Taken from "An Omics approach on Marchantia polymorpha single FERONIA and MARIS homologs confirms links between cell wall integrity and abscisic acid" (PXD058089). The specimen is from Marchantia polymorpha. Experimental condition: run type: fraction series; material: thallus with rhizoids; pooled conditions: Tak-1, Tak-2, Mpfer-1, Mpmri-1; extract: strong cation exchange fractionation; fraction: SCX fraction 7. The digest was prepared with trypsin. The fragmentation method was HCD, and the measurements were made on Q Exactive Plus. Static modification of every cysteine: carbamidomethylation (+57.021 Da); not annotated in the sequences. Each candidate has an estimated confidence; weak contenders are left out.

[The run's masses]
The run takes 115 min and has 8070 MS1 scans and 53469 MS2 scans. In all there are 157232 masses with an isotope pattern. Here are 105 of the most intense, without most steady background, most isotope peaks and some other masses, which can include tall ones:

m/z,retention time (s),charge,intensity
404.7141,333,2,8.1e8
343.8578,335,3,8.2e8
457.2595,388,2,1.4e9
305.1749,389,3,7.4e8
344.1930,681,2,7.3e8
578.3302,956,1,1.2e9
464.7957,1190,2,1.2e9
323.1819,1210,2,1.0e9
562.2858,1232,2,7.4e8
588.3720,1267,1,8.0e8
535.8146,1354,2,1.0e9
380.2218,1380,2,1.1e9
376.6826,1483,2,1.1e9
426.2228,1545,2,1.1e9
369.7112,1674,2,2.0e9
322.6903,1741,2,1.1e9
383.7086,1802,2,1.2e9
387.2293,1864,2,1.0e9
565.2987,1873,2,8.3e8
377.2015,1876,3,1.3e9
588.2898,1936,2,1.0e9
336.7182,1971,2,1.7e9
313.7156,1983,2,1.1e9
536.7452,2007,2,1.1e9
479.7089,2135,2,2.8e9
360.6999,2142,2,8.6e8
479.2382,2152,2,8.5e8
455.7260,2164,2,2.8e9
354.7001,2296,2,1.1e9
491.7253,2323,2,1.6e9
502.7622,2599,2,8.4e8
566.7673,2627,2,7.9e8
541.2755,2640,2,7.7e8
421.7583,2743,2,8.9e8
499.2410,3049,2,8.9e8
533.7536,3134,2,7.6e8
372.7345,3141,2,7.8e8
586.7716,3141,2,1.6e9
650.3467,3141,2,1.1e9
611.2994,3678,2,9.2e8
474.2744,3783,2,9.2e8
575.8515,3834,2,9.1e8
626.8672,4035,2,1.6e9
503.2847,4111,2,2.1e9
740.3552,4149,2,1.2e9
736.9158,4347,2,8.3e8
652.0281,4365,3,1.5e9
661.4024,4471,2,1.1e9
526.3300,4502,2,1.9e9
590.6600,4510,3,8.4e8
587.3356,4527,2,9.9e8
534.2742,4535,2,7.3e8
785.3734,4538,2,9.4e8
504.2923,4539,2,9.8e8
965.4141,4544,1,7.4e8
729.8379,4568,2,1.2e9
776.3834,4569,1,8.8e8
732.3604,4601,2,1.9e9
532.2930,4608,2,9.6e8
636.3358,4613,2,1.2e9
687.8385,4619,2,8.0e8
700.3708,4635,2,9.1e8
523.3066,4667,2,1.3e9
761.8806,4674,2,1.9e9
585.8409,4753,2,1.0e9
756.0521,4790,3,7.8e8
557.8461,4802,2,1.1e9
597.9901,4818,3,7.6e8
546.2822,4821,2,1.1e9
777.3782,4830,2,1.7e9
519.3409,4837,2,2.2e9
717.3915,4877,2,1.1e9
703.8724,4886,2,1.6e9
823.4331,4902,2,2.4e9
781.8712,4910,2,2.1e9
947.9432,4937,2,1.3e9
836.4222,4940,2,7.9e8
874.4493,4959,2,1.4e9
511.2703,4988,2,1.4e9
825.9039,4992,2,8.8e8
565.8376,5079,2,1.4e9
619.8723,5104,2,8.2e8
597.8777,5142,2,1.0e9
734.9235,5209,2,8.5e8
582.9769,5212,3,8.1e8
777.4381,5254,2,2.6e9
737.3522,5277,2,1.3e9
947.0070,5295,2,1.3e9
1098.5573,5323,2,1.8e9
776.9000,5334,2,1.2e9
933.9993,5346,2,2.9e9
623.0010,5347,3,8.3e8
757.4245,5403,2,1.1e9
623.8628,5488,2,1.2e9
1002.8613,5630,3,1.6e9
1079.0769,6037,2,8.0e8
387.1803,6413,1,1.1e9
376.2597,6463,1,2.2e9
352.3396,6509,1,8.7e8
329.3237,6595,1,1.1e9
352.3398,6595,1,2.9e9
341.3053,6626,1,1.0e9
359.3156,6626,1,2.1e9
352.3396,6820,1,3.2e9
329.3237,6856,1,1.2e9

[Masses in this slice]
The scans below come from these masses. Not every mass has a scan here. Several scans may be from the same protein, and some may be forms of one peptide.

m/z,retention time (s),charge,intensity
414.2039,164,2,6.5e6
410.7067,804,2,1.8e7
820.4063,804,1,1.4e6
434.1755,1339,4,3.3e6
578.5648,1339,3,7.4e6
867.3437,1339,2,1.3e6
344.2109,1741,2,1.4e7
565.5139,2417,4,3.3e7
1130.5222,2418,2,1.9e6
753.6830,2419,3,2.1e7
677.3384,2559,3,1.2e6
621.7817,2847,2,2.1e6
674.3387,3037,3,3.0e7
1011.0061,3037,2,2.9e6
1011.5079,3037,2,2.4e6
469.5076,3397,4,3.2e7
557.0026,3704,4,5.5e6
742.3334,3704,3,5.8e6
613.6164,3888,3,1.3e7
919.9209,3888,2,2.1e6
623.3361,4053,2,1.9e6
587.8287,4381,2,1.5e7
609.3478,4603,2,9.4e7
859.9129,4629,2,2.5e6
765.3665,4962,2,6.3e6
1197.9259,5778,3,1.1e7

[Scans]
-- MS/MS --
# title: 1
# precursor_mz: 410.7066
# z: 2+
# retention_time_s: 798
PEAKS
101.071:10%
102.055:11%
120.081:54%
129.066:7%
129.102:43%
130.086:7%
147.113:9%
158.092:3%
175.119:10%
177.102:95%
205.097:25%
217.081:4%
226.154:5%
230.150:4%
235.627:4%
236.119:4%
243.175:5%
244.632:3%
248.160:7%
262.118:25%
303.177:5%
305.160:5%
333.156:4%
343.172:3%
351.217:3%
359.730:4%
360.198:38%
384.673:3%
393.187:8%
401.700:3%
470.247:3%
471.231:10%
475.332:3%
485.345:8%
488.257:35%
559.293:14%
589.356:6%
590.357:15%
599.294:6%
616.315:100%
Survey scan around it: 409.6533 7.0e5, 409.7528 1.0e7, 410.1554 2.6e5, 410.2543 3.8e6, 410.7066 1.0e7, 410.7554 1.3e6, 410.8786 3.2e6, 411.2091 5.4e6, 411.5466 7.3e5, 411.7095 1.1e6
First choice: GFGAQGGAR
Posterior probability: 99%
Protein: PII protein (AXG93_3233s1050, A0A176WE07)
Ion assignments: y7 at 616.315 | a2 at 177.102 | imm F at 120.081 | y4 at 360.198 | y5 at 488.257 | b2 at 205.097 | b3 at 262.118 | y6 at 559.293 | y1 at 175.119 | imm Q at 101.071 | y5-NH3 at 471.231 | int(GA) at 129.066 | y7-NH3 at 599.294 | a4 at 305.160 | y3 at 303.177 | b4 at 333.156 | y5-NH3²⁺ at 236.119 | precursor-H2O²⁺ at 401.700 | y5²⁺ at 244.632 | y4-NH3 at 343.172 | y1-NH3 at 158.092

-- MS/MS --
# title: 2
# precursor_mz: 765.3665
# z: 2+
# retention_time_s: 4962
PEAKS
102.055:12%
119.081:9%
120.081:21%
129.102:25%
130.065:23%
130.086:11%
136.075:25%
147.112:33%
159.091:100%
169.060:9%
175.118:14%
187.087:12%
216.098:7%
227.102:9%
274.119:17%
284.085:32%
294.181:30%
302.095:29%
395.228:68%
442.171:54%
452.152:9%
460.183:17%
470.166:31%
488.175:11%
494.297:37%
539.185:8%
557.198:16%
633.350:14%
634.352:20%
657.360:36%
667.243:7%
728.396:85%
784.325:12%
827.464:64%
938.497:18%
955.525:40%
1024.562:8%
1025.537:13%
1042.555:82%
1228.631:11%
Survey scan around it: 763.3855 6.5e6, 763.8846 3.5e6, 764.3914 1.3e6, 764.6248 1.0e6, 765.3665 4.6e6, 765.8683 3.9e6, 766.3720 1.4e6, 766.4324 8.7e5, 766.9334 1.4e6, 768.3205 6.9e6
First choice: EGDWSQVAYVTFK
Posterior probability: 99%
Protein: RRM domain-containing protein (Mp_3g08610, A0AAF6AYR1)
Ion assignments: imm W at 159.091 | y6 at 728.396 | y9 at 1042.555 | y3 at 395.228 | y7 at 827.464 | y8 at 955.525 | y4 at 494.297 | y5 at 657.360 | y1 at 147.112 | b3-H2O at 284.085 | b4-H2O at 470.166 | y2 at 294.181 | b3 at 302.095 | y1-H2O at 129.102 | imm Y at 136.075 | imm F at 120.081 | y8-NH3 at 938.497 | int(WS) at 274.119 | a4 at 460.183 | b5-H2O at 557.198 | a1 at 102.055 | b7-H2O at 784.325 | b4 at 488.175 | y10 at 1228.631 | y1-NH3 at 130.086 | b2-H2O at 169.060 | int(SQ) at 216.098

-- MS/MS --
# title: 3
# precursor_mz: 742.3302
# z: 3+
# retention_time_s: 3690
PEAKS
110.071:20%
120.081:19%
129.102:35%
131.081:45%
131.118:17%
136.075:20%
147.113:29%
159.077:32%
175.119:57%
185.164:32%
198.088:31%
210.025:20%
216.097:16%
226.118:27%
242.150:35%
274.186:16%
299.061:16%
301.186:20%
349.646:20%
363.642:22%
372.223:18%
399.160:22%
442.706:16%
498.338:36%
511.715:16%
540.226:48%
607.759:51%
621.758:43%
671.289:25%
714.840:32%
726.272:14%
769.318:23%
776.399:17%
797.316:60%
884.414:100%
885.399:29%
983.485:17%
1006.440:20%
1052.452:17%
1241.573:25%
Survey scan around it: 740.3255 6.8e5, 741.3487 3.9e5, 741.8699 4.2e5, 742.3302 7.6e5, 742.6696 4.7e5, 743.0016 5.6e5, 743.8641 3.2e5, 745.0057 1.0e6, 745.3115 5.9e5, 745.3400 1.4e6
First choice: DDRDSHAPGAGYVPQSDFYK
Posterior probability: 90%
Protein: PII protein (AXG93_3233s1050, A0A176WE07)
Ion assignments: y7 at 884.414 | b7 at 797.316 | b11²⁺ at 540.226 | b12²⁺ at 621.758 | y1-H2O at 129.102 | y13²⁺ at 714.840 | int(QS-H2O) at 198.088 | y1 at 147.113 | int(PQ) at 226.118 | b13²⁺ at 671.289 | a7 at 769.318 | b7²⁺ at 399.160 | b6²⁺ at 363.642 | imm Y at 136.075 | imm H at 110.071 | imm F at 120.081 | y8 at 983.485 | int(QS) at 216.097 | b10²⁺ at 511.715 | y7²⁺ at 442.706 | b6 at 726.272

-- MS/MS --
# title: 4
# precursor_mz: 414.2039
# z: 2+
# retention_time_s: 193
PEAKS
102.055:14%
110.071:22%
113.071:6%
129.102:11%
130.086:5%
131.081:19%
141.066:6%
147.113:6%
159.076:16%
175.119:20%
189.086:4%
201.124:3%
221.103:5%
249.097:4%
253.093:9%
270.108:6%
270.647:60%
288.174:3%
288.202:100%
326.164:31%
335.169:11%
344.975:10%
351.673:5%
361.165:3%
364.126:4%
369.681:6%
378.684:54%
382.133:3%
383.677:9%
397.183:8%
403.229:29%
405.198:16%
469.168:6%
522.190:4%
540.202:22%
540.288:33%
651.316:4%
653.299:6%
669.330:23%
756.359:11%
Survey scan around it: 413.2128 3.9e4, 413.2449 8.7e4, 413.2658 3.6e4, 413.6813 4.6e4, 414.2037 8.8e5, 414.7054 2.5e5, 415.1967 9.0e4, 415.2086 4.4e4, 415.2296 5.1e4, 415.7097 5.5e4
First choice: ASEHDIR
Posterior probability: 99%
Protein: RRM domain-containing protein (Mp_3g08610, A0AAF6AYR1)
Ion assignments: y2 at 288.202 | y4²⁺ at 270.647 | y6²⁺ at 378.684 | y4 at 540.288 | y5-H2O²⁺ at 326.164 | y3 at 403.229 | y5 at 669.330 | b5 at 540.202 | imm H at 110.071 | y1 at 175.119 | a2 at 131.081 | precursor-H2O²⁺ at 405.198 | b2 at 159.076 | imm E at 102.055 | y5²⁺ at 335.169 | y6 at 756.359 | int(HD) at 253.093 | b2-H2O at 141.066 | int(SEHD) at 469.168 | b3-H2O at 270.108 | y6-H2O²⁺ at 369.681 | int(EHD-H2O) at 364.126 | b5-H2O at 522.190 | y5-H2O at 651.316 | int(EHD) at 382.133

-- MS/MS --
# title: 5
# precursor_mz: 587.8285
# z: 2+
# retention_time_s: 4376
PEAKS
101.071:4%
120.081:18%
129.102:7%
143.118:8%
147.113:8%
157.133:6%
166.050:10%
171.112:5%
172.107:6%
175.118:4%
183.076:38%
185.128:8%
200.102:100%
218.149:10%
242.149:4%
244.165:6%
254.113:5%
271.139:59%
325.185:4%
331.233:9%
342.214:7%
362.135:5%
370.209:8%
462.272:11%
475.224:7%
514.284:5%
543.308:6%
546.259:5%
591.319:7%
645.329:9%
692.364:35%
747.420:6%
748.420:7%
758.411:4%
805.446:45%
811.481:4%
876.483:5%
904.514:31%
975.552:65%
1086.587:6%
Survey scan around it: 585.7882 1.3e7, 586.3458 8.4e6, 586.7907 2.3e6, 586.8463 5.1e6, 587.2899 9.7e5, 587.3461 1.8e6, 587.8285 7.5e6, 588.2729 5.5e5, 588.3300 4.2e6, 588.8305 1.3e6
First choice: AQAVITEMLAK
Posterior probability: 99%
Protein: RRM domain-containing protein (Mp_3g08610, A0AAF6AYR1)
Ion assignments: b2 at 200.102 | y9 at 975.552 | b3 at 271.139 | y7 at 805.446 | b2-NH3 at 183.076 | y6 at 692.364 | y8 at 904.514 | y4 at 462.272 | y2 at 218.149 | y3 at 331.233 | b4 at 370.209 | int(LA) at 185.128 | y1 at 147.113 | int(AV-CO) at 143.118 | a4 at 342.214 | y1-H2O at 129.102 | y5 at 591.319 | int(ITEM) at 475.224 | a2 at 172.107 | y10-H2O²⁺ at 543.308 | y10-NH3 at 1086.587 | int(LA-CO) at 157.133 | int(TEM) at 362.135 | int(AV) at 171.112 | b3-NH3 at 254.113 | imm Q at 101.071

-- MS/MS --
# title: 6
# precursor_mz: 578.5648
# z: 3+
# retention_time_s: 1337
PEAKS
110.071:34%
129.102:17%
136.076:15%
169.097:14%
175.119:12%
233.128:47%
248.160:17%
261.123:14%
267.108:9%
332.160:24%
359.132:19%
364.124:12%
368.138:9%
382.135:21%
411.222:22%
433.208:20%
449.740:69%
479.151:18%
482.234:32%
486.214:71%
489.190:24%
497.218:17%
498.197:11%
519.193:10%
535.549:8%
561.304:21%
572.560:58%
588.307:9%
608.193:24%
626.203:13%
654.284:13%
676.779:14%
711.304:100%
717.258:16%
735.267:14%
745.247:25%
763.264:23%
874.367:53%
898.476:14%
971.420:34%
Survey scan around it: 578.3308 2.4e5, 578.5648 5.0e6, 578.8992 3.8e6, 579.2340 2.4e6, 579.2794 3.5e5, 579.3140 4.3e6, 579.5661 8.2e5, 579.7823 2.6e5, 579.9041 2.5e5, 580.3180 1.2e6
First choice: EDHDEHPYGGDGYSR
Posterior probability: 99%
Protein: RRM domain-containing protein (Mp_3g08610, A0AAF6AYR1)
Ion assignments: y7 at 711.304 | y9²⁺ at 486.214 | precursor-H2O³⁺ at 572.560 | y8 at 874.367 | int(PY-CO) at 233.128 | imm H at 110.071 | y9 at 971.420 | y4 at 482.234 | b6-H2O at 745.247 | b5-H2O at 608.193 | b6 at 763.264 | b3 at 382.135 | b4-H2O at 479.151 | imm Y at 136.076 | int(PY) at 261.123 | a6 at 735.267 | y12²⁺ at 676.779 | y6 at 654.284 | b5 at 626.203 | y1 at 175.119 | b3-H2O at 364.124 | int(HDEH) at 519.193 | int(EH) at 267.108 | y14³⁺ at 535.549

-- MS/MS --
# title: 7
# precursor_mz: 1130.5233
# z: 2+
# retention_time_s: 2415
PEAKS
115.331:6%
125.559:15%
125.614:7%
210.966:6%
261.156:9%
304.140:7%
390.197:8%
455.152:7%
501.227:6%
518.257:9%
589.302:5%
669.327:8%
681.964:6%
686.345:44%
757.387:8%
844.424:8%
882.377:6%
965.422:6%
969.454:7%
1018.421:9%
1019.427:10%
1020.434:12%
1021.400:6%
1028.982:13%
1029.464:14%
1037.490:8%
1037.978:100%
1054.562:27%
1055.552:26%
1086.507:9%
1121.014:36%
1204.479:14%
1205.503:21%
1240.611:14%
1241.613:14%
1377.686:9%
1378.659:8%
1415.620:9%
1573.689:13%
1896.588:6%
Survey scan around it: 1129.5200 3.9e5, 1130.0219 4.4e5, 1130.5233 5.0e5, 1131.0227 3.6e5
First choice: SPHSDDELHGEPLSAPAQENK via the M+2 peak
Posterior probability: 99%
Protein: RRM domain-containing protein (Mp_3g08610, A0AAF6AYR1)
Ion assignments: y6 at 686.345 | precursor-NH3²⁺ at 1121.014 | y10 at 1054.562 | y12 iso1 at 1241.613 | b11 at 1204.479 | y12 at 1240.611 | y19-NH3²⁺ at 1028.982 | b9 iso2 at 1020.434 | b9 iso1 at 1019.427 | y2 at 261.156 | y4 at 518.257 | b9 at 1018.421 | y13 at 1377.686 | y8 at 844.424 | y6-NH3 at 669.327 | y3 at 390.197 | y19²⁺ at 1037.490 | y7 at 757.387 | b3-H2O at 304.140 | int(HSDD) at 455.152 | y4-NH3 at 501.227 | y5 at 589.302

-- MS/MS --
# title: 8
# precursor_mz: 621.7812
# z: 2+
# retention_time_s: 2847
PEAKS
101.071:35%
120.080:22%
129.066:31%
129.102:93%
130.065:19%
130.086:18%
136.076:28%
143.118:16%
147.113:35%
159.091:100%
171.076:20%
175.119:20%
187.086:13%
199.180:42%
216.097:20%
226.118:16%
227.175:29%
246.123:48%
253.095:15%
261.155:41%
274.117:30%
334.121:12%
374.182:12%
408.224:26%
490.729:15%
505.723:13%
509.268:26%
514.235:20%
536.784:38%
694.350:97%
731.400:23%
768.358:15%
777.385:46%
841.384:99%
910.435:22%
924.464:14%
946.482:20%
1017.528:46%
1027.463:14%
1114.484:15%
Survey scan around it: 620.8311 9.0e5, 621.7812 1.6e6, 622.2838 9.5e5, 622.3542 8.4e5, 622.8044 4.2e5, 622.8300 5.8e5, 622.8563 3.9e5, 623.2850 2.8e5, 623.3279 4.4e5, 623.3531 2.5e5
First choice: GASWM[+15.9949]ANTFNK
Posterior probability: 99%
Protein: RRM domain-containing protein (Mp_3g08610, A0AAF6AYR1)
Ion assignments: imm W at 159.091 | y7 at 841.384 | y6 at 694.350 | y1-H2O at 129.102 | int(SW-CO) at 246.123 | y7-CH4SO at 777.385 | y2 at 261.155 | y1 at 147.113 | a2 at 101.071 | b2 at 129.066 | int(SW) at 274.117 | y4 at 509.268 | y3 at 408.224 | imm F at 120.080 | b3 at 216.097 | y8²⁺ at 514.235 | y1-NH3 at 130.086 | y9 at 1114.484 | y8 at 1027.463 | y8-NH3²⁺ at 505.723 | int(WM[+15.9949]) at 334.121

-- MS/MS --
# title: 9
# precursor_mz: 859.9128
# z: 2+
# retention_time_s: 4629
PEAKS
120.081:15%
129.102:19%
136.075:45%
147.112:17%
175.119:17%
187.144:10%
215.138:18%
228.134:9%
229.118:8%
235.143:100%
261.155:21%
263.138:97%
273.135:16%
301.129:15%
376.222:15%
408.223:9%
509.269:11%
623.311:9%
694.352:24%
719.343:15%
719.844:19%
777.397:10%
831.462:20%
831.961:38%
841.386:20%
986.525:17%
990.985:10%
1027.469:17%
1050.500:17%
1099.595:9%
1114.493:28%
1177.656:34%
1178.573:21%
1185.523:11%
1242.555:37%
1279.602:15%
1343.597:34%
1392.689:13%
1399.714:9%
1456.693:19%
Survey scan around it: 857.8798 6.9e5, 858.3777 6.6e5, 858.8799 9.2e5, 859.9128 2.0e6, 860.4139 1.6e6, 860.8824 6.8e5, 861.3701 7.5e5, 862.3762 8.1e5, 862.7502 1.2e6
Relative to scan 8, the neutral mass is about 476.26 Da heavier. The peaks in common include scan 8's y1, y2, y3, y4, y6, y7, y8 and y9.
First choice: YVLTGASWM[+15.9949]ANTFNK
Posterior probability: 99%
Protein: RRM domain-containing protein (Mp_3g08610, A0AAF6AYR1)
Ion assignments: a2 at 235.143 | b2 at 263.138 | imm Y at 136.075 | y11 at 1242.555 | y12 at 1343.597 | y9 at 1114.493 | y6 at 694.352 | y2 at 261.155 | y7 at 841.386 | y13-H2O²⁺ at 719.844 | y13 at 1456.693 | y1-H2O at 129.102 | int(LT) at 215.138 | y8 at 1027.469 | y9-CH4SO at 1050.500 | y1 at 147.112 | imm F at 120.081 | y12-CH4SO at 1279.602 | b3 at 376.222 | y13-CH4SO at 1392.689 | y4 at 509.269 | y10 at 1185.523 | int(LT-CO) at 187.144 | y5 at 623.311 | y3 at 408.223

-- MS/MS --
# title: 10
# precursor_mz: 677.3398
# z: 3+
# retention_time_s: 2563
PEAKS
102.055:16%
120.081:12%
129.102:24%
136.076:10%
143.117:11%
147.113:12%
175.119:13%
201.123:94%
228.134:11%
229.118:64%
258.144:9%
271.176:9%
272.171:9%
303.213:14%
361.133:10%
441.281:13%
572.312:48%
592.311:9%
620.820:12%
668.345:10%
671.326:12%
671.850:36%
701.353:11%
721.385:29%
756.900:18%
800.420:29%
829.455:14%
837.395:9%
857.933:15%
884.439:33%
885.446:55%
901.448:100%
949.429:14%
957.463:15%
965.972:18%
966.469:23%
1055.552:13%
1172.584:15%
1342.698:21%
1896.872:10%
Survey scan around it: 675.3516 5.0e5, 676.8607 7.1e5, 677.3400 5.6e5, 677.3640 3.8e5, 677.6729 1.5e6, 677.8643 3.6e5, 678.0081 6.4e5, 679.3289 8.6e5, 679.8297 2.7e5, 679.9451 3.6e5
First choice: VESDSAVGIDEVKEPGDRK
Posterior probability: 99%
Protein: PWI domain-containing protein (AXG93_4776s1050, A0A176VTI4)
Ion assignments: y17²⁺ at 901.448 | a2 at 201.123 | b2 at 229.118 | y5 at 572.312 | y12²⁺ at 671.850 | y15²⁺ at 800.420 | y13²⁺ at 721.385 | y1-H2O at 129.102 | y18²⁺ iso1 at 966.469 | y12 at 1342.698 | y14²⁺ at 756.900 | y18²⁺ at 965.972 | imm E at 102.055 | y10 at 1172.584 | y18-NH3²⁺ at 957.463 | y16²⁺ at 857.933 | y2 at 303.213 | y7 at 829.455 | y1 at 147.113 | y6 at 701.353 | int(AVG) at 228.134 | int(SDSA) at 361.133 | int(KE) at 258.144

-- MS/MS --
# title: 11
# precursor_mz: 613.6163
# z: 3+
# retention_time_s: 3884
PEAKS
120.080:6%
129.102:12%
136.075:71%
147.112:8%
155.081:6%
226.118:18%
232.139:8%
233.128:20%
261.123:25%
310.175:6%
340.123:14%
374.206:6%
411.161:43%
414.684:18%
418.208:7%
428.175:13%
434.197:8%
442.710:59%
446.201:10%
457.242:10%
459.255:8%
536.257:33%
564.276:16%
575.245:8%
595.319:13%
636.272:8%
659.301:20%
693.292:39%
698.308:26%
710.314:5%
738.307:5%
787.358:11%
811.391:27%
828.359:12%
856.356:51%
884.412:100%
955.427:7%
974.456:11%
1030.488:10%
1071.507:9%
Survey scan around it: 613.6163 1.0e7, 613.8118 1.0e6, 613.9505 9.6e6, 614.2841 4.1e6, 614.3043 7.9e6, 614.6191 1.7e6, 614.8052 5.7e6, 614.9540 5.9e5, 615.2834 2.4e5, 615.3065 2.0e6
Against scan 3, this peptide measures about 386.14 Da lighter. The peaks in common include that scan's y1, y7 and y7²⁺. Shifted by that mass: that scan's b6 to 340.123 (b3 here).
First choice: DSHAPGAGYVPQSDFYK
Posterior probability: 99%
Protein: PII protein (AXG93_3233s1050, A0A176WE07)
Ion assignments: y7 at 884.412 | imm Y at 136.075 | y7²⁺ at 442.710 | b9 at 856.356 | b4 at 411.161 | b8 at 693.292 | y5 at 659.301 | int(PQ) at 226.118 | b3 at 340.123 | int(PQSD) at 428.175 | y1-H2O at 129.102 | a9 at 828.359 | y6 at 787.358 | int(PGAGY) at 446.201 | y3 at 457.242 | int(PQSDF) at 575.245 | b7 at 636.272 | y7-NH3²⁺ at 434.197 | y1 at 147.112 | b10 at 955.427 | imm F at 120.080 | int(PG) at 155.081 | y2 at 310.175 | int(PQSDFY) at 738.307
Likely interfering peptide: GVPYISTYDGR (2+, m/z 614.30): y2 at 232.139 | y6 at 698.308 | y7 at 811.391 | y8 at 974.456 | y9 at 1071.507

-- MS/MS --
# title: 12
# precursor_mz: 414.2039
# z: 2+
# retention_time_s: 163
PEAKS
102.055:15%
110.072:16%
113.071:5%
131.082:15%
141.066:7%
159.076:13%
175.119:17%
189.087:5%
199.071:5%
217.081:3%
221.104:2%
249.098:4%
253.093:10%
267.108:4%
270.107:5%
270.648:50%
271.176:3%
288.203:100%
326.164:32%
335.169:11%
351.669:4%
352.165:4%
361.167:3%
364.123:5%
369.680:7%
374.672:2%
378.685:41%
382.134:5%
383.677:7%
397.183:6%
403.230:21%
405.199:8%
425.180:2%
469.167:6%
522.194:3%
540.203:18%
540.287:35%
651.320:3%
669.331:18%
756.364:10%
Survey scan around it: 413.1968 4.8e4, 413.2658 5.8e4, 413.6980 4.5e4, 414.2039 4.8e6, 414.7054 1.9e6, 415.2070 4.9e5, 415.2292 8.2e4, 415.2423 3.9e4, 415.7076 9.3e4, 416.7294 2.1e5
Same precursor as scan 4. The peaks in common include that scan's y2, y3, y4, y4²⁺, y5, y5²⁺, y6 and y6²⁺.
First choice: ASEHDIR
Posterior probability: 99%
Protein: RRM domain-containing protein (Mp_3g08610, A0AAF6AYR1)
Ion assignments: y2 at 288.203 | y4²⁺ at 270.648 | y6²⁺ at 378.685 | y4 at 540.287 | y5-H2O²⁺ at 326.164 | y3 at 403.230 | y5 at 669.331 | b5 at 540.203 | y1 at 175.119 | imm H at 110.072 | imm E at 102.055 | a2 at 131.082 | b2 at 159.076 | y5²⁺ at 335.169 | int(HD) at 253.093 | y6 at 756.364 | precursor-H2O²⁺ at 405.199 | b2-H2O at 141.066 | y6-H2O²⁺ at 369.680 | int(SEHD) at 469.167 | a4 at 397.183 | int(EHD-H2O) at 364.123 | int(SE-CO) at 189.087 | int(EHD) at 382.134 | int(SE-H2O) at 199.071 | b3-H2O at 270.107 | int(EH) at 267.108 | int(EH-H2O) at 249.098 | y5-H2O at 651.320 | int(SE) at 217.081 | b5-H2O at 522.194 | y2-NH3 at 271.176 | b4 at 425.180

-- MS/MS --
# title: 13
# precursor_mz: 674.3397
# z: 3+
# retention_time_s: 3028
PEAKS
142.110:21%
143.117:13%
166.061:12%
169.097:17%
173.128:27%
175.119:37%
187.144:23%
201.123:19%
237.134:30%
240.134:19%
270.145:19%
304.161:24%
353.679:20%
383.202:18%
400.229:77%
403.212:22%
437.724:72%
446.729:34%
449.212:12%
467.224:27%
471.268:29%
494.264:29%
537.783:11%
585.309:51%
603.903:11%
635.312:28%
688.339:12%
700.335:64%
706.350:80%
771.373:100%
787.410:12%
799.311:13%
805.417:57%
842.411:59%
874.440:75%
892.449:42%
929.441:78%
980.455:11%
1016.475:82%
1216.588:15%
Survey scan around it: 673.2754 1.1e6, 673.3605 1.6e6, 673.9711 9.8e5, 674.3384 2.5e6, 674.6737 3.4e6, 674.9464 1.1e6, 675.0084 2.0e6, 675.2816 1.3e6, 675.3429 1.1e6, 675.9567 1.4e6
First choice: VHTEPAAVSLSSAADNAPQR
Posterior probability: 98%
Protein: RRM domain-containing protein (Mp_3g08610, A0AAF6AYR1)
Ion assignments: y7 at 771.373 | y10 at 1016.475 | b7 at 706.350 | y9 at 929.441 | y3 at 400.229 | b9-H2O at 874.440 | b9-H2O²⁺ at 437.724 | y6 at 700.335 | y8 at 842.411 | b8 at 805.417 | y5 at 585.309 | b9 at 892.449 | y1 at 175.119 | b9²⁺ at 446.729 | b2 at 237.134 | y4 at 471.268 | b10-H2O²⁺ at 494.264 | b6 at 635.312 | b4 at 467.224 | int(SL-CO) at 173.128 | b8²⁺ at 403.212 | b7²⁺ at 353.679 | int(PAA) at 240.134 | int(SL) at 201.123 | y3-NH3 at 383.202 | int(PA) at 169.097 | y12 at 1216.588 | b4-H2O at 449.212 | b8-H2O at 787.410 | b7-H2O at 688.339 | b11-H2O²⁺ at 537.783

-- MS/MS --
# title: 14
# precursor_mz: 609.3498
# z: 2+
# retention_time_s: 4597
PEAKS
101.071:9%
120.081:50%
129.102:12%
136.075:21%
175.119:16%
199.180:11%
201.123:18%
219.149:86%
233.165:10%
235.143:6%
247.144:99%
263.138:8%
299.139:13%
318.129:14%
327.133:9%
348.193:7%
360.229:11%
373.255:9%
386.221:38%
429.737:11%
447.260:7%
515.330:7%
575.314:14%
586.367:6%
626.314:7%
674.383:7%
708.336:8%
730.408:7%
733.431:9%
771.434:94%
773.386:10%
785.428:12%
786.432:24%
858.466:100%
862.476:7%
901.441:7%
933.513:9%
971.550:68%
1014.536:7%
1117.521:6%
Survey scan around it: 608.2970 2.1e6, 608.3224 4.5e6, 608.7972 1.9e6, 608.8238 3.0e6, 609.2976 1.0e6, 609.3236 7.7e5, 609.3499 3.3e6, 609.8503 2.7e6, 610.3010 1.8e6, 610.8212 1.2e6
First choice: VFISPVSDVVR
Posterior probability: 99%
Protein: PII protein (AXG93_3233s1050, A0A176WE07)
Ion assignments: y8 at 858.466 | b2 at 247.144 | y7 at 771.434 | a2 at 219.149 | y9 at 971.550 | imm F at 120.081 | y7²⁺ at 386.221 | int(IS) at 201.123 | y1 at 175.119 | y5 at 575.314 | b3 at 360.229 | y8²⁺ at 429.737 | y3 at 373.255 | int(FIS) at 348.193 | b7 at 730.408 | b4 at 447.260 | y6 at 674.383

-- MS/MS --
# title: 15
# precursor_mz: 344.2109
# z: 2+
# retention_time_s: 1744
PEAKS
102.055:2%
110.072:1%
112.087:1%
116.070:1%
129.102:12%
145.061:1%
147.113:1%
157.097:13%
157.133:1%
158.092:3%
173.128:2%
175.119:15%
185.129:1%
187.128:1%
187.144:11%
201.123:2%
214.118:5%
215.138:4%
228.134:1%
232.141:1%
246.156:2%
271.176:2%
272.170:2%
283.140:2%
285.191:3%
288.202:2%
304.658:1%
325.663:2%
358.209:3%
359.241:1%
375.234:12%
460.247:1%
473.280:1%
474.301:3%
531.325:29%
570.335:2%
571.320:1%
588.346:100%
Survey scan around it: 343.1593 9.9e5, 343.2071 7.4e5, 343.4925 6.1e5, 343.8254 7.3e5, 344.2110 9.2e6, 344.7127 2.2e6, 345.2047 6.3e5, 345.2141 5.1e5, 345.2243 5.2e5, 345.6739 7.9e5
First choice: VGGVSLR
Posterior probability: 99%
Protein: RRM domain-containing protein (Mp_3g08610, A0AAF6AYR1)
Ion assignments: y6 at 588.346 | y5 at 531.325 | y1 at 175.119 | b2 at 157.097 | y3 at 375.234 | a2 at 129.102 | b3 at 214.118 | y4 at 474.301 | y1-NH3 at 158.092 | y3-NH3 at 358.209 | int(SL) at 201.123 | y2-NH3 at 271.176 | y2 at 288.202 | y6-H2O at 570.335 | int(SL-CO) at 173.128 | y6-NH3 at 571.320 | imm R-NH3 at 112.087

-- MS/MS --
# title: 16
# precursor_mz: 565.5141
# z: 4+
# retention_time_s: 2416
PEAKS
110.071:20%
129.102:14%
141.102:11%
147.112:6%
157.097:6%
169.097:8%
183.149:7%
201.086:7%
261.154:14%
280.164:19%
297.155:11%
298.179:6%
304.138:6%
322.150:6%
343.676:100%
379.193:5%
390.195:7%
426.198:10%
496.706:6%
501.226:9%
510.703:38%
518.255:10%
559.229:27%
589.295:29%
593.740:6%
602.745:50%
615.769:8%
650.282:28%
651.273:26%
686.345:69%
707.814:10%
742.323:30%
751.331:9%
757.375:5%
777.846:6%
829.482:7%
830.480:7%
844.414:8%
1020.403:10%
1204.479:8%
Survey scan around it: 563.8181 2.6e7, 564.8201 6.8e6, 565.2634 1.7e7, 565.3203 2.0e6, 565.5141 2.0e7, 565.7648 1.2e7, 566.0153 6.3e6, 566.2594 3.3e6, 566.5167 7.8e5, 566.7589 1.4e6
First choice: SPHSDDELHGEPLSAPAQENK via the M+1 peak
Posterior probability: 99%
Protein: RRM domain-containing protein (Mp_3g08610, A0AAF6AYR1)
Ion assignments: y6²⁺ at 343.676 | y6 at 686.345 | b11²⁺ at 602.745 | b14-H2O²⁺ at 742.323 | y5 at 589.295 | b12²⁺ at 651.273 | imm H at 110.071 | y2 at 261.154 | y1-H2O at 129.102 | int(AP-CO) at 141.102 | int(PAQ) at 297.155 | y4 at 518.255 | b13²⁺ at 707.814 | int(PAQE) at 426.198 | b14²⁺ at 751.331 | b14³⁺ at 501.226 | y8 at 844.414 | b11 at 1204.479 | int(AP) at 169.097 | y3 at 390.195 | b15-H2O²⁺ at 777.846 | b11-H2O²⁺ at 593.740 | b3 at 322.150 | y1 at 147.112 | b3-H2O at 304.138 | a2 at 157.097 | y7 at 757.375 | y7²⁺ at 379.193

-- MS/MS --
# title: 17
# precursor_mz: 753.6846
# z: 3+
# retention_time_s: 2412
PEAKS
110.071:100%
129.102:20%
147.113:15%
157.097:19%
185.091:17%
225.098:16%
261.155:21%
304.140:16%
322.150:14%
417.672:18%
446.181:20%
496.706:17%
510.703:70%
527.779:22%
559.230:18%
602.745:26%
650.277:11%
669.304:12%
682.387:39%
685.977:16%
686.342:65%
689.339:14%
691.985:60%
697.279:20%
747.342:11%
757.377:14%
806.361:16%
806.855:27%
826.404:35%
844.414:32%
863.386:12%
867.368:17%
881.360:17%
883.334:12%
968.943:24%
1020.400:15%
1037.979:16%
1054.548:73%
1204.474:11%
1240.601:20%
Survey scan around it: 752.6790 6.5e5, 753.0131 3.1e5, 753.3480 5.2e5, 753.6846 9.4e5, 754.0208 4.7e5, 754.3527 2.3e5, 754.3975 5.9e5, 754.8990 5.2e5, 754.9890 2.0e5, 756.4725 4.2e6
First choice: SPHSDDELHGEPLSAPAQENK via the M+1 peak
Posterior probability: 99%
Protein: RRM domain-containing protein (Mp_3g08610, A0AAF6AYR1)
Ion assignments: imm H at 110.071 | y10 at 1054.548 | y6 at 686.342 | y19³⁺ at 691.985 | y8-H2O at 826.404 | y8 at 844.414 | b11²⁺ at 602.745 | y18²⁺ at 968.943 | y10²⁺ at 527.779 | y2 at 261.155 | y1-H2O at 129.102 | y12 at 1240.601 | a2 at 157.097 | b2 at 185.091 | b8 at 881.360 | b3-H2O at 304.140 | int(HS) at 225.098 | y1 at 147.113 | y7 at 757.377 | y13²⁺ at 689.339 | b3 at 322.150 | b11 at 1204.474 | precursor-H2O³⁺ at 747.342

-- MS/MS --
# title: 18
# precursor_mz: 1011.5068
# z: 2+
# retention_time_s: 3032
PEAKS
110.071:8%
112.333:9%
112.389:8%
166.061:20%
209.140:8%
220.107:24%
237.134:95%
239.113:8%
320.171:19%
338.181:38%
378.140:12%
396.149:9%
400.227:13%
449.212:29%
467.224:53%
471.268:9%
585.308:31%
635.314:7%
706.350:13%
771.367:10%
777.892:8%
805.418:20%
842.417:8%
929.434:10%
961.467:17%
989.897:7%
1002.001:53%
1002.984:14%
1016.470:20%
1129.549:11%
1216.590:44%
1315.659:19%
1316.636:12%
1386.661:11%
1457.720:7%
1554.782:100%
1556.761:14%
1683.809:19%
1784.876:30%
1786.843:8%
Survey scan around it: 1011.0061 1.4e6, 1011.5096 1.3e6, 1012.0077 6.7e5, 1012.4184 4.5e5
First choice: VHTEPAAVSLSSAADNAPQR via the M+1 peak
Posterior probability: 99%
Protein: RRM domain-containing protein (Mp_3g08610, A0AAF6AYR1)
Ion assignments: y16 at 1554.782 | b2 at 237.134 | precursor-H2O²⁺ at 1002.001 | b4 at 467.224 | y12 at 1216.590 | b3 at 338.181 | y5 at 585.308 | y18 at 1784.876 | b4-H2O at 449.212 | b8 at 805.418 | y10 at 1016.470 | y13 at 1315.659 | b3-H2O at 320.171 | y17 at 1683.809 | y19²⁺ at 961.467 | b7 at 706.350 | y3 at 400.227 | y11 at 1129.549 | y9 at 929.434 | y7 at 771.367 | y4 at 471.268 | int(HT) at 239.113 | imm H at 110.071 | a2 at 209.140 | y16²⁺ at 777.892 | y8 at 842.417 | b6 at 635.314 | y15 at 1457.720

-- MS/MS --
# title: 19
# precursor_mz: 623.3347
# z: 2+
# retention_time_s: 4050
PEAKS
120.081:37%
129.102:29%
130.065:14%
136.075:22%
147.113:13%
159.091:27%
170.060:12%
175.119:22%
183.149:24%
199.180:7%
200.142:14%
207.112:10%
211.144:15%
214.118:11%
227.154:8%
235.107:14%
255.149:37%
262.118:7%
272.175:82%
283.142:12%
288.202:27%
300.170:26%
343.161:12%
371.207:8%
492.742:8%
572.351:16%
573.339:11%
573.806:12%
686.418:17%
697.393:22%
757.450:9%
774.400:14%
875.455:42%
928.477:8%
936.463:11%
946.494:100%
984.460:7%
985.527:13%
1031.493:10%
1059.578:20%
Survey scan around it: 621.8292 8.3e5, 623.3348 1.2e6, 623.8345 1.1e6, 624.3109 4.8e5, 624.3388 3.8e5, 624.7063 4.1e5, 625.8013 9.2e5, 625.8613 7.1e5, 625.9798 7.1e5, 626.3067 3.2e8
First choice: WLATSDNALVR
Posterior probability: 99%
Protein: Arf-GAP domain-containing protein (AXG93_868s1060, A0A176VJY6)
Ion assignments: y9 at 946.494 | a2 at 272.175 | y8 at 875.455 | imm W at 159.091 | b2 at 300.170 | y1 at 175.119 | y10 at 1059.578 | y5 at 572.351 | y9-H2O at 928.477 | b3 at 371.207

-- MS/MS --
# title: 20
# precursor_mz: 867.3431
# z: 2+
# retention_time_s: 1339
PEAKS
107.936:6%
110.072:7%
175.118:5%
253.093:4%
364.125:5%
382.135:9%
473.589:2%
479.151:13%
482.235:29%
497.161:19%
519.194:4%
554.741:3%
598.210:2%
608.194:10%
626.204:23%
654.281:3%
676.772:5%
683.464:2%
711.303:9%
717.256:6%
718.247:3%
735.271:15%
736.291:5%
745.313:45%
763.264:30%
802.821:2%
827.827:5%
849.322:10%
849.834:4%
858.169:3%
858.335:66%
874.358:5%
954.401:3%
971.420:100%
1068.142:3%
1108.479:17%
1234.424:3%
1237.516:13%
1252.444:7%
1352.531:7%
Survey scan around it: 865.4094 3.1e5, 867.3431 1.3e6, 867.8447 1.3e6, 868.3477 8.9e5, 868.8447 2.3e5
The same neutral mass as scan 6, at another charge and at about the same time. Shared peaks include that scan's b6, y1, y4, y6, y7, y8, y9 and y12²⁺.
First choice: EDHDEHPYGGDGYSR
Posterior probability: 99%
Protein: RRM domain-containing protein (Mp_3g08610, A0AAF6AYR1)
Ion assignments: y9 at 971.420 | precursor-H2O²⁺ at 858.335 | y13²⁺ at 745.313 | b6 at 763.264 | y4 at 482.235 | b5 at 626.204 | b4 at 497.161 | y10 at 1108.479 | a6 at 735.271 | y11 at 1237.516 | b4-H2O at 479.151 | b5-H2O at 608.194 | y7 at 711.303 | b3 at 382.135 | b11 at 1252.444 | imm H at 110.072 | y12 at 1352.531 | y8 at 874.358 | y12²⁺ at 676.772 | y1 at 175.118 | b3-H2O at 364.125 | int(DH) at 253.093 | int(HDEH) at 519.194 | y10²⁺ at 554.741 | y6 at 654.281 | y9-NH3 at 954.401 | b11-H2O at 1234.424 | y14²⁺ at 802.821 | a5 at 598.210

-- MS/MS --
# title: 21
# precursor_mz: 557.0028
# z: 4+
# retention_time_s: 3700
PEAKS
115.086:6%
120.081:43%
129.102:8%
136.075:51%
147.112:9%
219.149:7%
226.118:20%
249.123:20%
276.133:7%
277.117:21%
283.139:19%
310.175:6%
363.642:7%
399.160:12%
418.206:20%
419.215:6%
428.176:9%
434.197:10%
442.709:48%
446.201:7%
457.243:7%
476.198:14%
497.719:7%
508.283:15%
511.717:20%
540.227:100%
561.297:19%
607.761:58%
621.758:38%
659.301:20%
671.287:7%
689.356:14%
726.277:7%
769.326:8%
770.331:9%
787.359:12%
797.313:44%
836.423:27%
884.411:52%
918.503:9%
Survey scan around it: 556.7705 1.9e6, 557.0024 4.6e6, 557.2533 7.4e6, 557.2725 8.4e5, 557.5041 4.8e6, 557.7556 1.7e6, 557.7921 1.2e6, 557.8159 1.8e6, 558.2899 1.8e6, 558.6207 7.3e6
The same neutral mass as scan 3, in a different charge state and at about the same time. The peaks in common include scan 3's b7²⁺, b10²⁺, b11²⁺, b12²⁺, b13²⁺, y1, y7 and y7²⁺.
First choice: DDRDSHAPGAGYVPQSDFYK
Posterior probability: 99%
Protein: PII protein (AXG93_3233s1050, A0A176WE07)
Ion assignments: b11²⁺ at 540.227 | y7 at 884.411 | imm Y at 136.075 | y7²⁺ at 442.709 | b7 at 797.313 | imm F at 120.081 | b12²⁺ at 621.758 | b10²⁺ at 511.717 | int(PQ) at 226.118 | y5 at 659.301 | int(PGAG) at 283.139 | b9²⁺ at 476.198 | b7²⁺ at 399.160 | y6 at 787.359 | y7-NH3²⁺ at 434.197 | y1 at 147.112 | int(PQSD) at 428.176 | y6-NH3 at 770.331 | y1-H2O at 129.102 | y3 at 457.243 | int(PGAGY) at 446.201 | b6 at 726.277 | b13²⁺ at 671.287 | b6²⁺ at 363.642 | y2 at 310.175

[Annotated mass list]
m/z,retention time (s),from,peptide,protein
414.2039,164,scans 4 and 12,ASEHDIR,RRM domain-containing protein (A0AAF6AYR1)
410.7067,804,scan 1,GFGAQGGAR,PII protein (A0A176WE07)
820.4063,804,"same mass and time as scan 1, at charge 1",GFGAQGGAR,PII protein (A0A176WE07)
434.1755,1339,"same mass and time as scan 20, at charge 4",EDHDEHPYGGDGYSR,RRM domain-containing protein (A0AAF6AYR1)
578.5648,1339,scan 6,EDHDEHPYGGDGYSR,RRM domain-containing protein (A0AAF6AYR1)
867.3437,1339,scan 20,EDHDEHPYGGDGYSR,RRM domain-containing protein (A0AAF6AYR1)
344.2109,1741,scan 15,VGGVSLR,RRM domain-containing protein (A0AAF6AYR1)
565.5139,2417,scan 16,SPHSDDELHGEPLSAPAQENK via the M+1 peak,RRM domain-containing protein (A0AAF6AYR1)
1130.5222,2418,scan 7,SPHSDDELHGEPLSAPAQENK via the M+2 peak,RRM domain-containing protein (A0AAF6AYR1)
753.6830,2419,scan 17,SPHSDDELHGEPLSAPAQENK via the M+1 peak,RRM domain-containing protein (A0AAF6AYR1)
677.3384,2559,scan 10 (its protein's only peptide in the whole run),VESDSAVGIDEVKEPGDRK,PWI domain-containing protein (A0A176VTI4) (rests on one peptide)
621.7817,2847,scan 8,GASWM[+15.9949]ANTFNK,RRM domain-containing protein (A0AAF6AYR1)
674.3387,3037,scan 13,VHTEPAAVSLSSAADNAPQR,RRM domain-containing protein (A0AAF6AYR1)
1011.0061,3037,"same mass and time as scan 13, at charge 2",VHTEPAAVSLSSAADNAPQR,RRM domain-containing protein (A0AAF6AYR1)
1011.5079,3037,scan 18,VHTEPAAVSLSSAADNAPQR via the M+1 peak,RRM domain-containing protein (A0AAF6AYR1)
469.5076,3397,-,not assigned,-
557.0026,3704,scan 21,DDRDSHAPGAGYVPQSDFYK,PII protein (A0A176WE07)
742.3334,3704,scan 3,DDRDSHAPGAGYVPQSDFYK,PII protein (A0A176WE07)
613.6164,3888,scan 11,DSHAPGAGYVPQSDFYK,PII protein (A0A176WE07)
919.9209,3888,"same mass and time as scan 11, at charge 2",DSHAPGAGYVPQSDFYK,PII protein (A0A176WE07)
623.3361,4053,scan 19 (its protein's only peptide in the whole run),WLATSDNALVR,Arf-GAP domain-containing protein (A0A176VJY6) (rests on one peptide)
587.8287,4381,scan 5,AQAVITEMLAK,RRM domain-containing protein (A0AAF6AYR1)
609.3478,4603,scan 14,VFISPVSDVVR,PII protein (A0A176WE07)
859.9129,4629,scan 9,YVLTGASWM[+15.9949]ANTFNK,RRM domain-containing protein (A0AAF6AYR1)
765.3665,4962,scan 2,EGDWSQVAYVTFK,RRM domain-containing protein (A0AAF6AYR1)
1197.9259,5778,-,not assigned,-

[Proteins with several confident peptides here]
- Scans 1, 3, 11, 14 and 21: 4 peptides of PII protein (AXG93_3233s1050, A0A176WE07). These scans cover residues 78-97, 160-168 and 217-227 of its 253 residues.
- Scans 2, 4, 5, 6, 7, 8, 9, 12, 13, 15, 16, 17, 18 and 20: 9 peptides of RRM domain-containing protein (Mp_3g08610, A0AAF6AYR1). These scans cover residues 8-21, 38-50, 84-115, 204-218 and 243-277 of its 310 residues.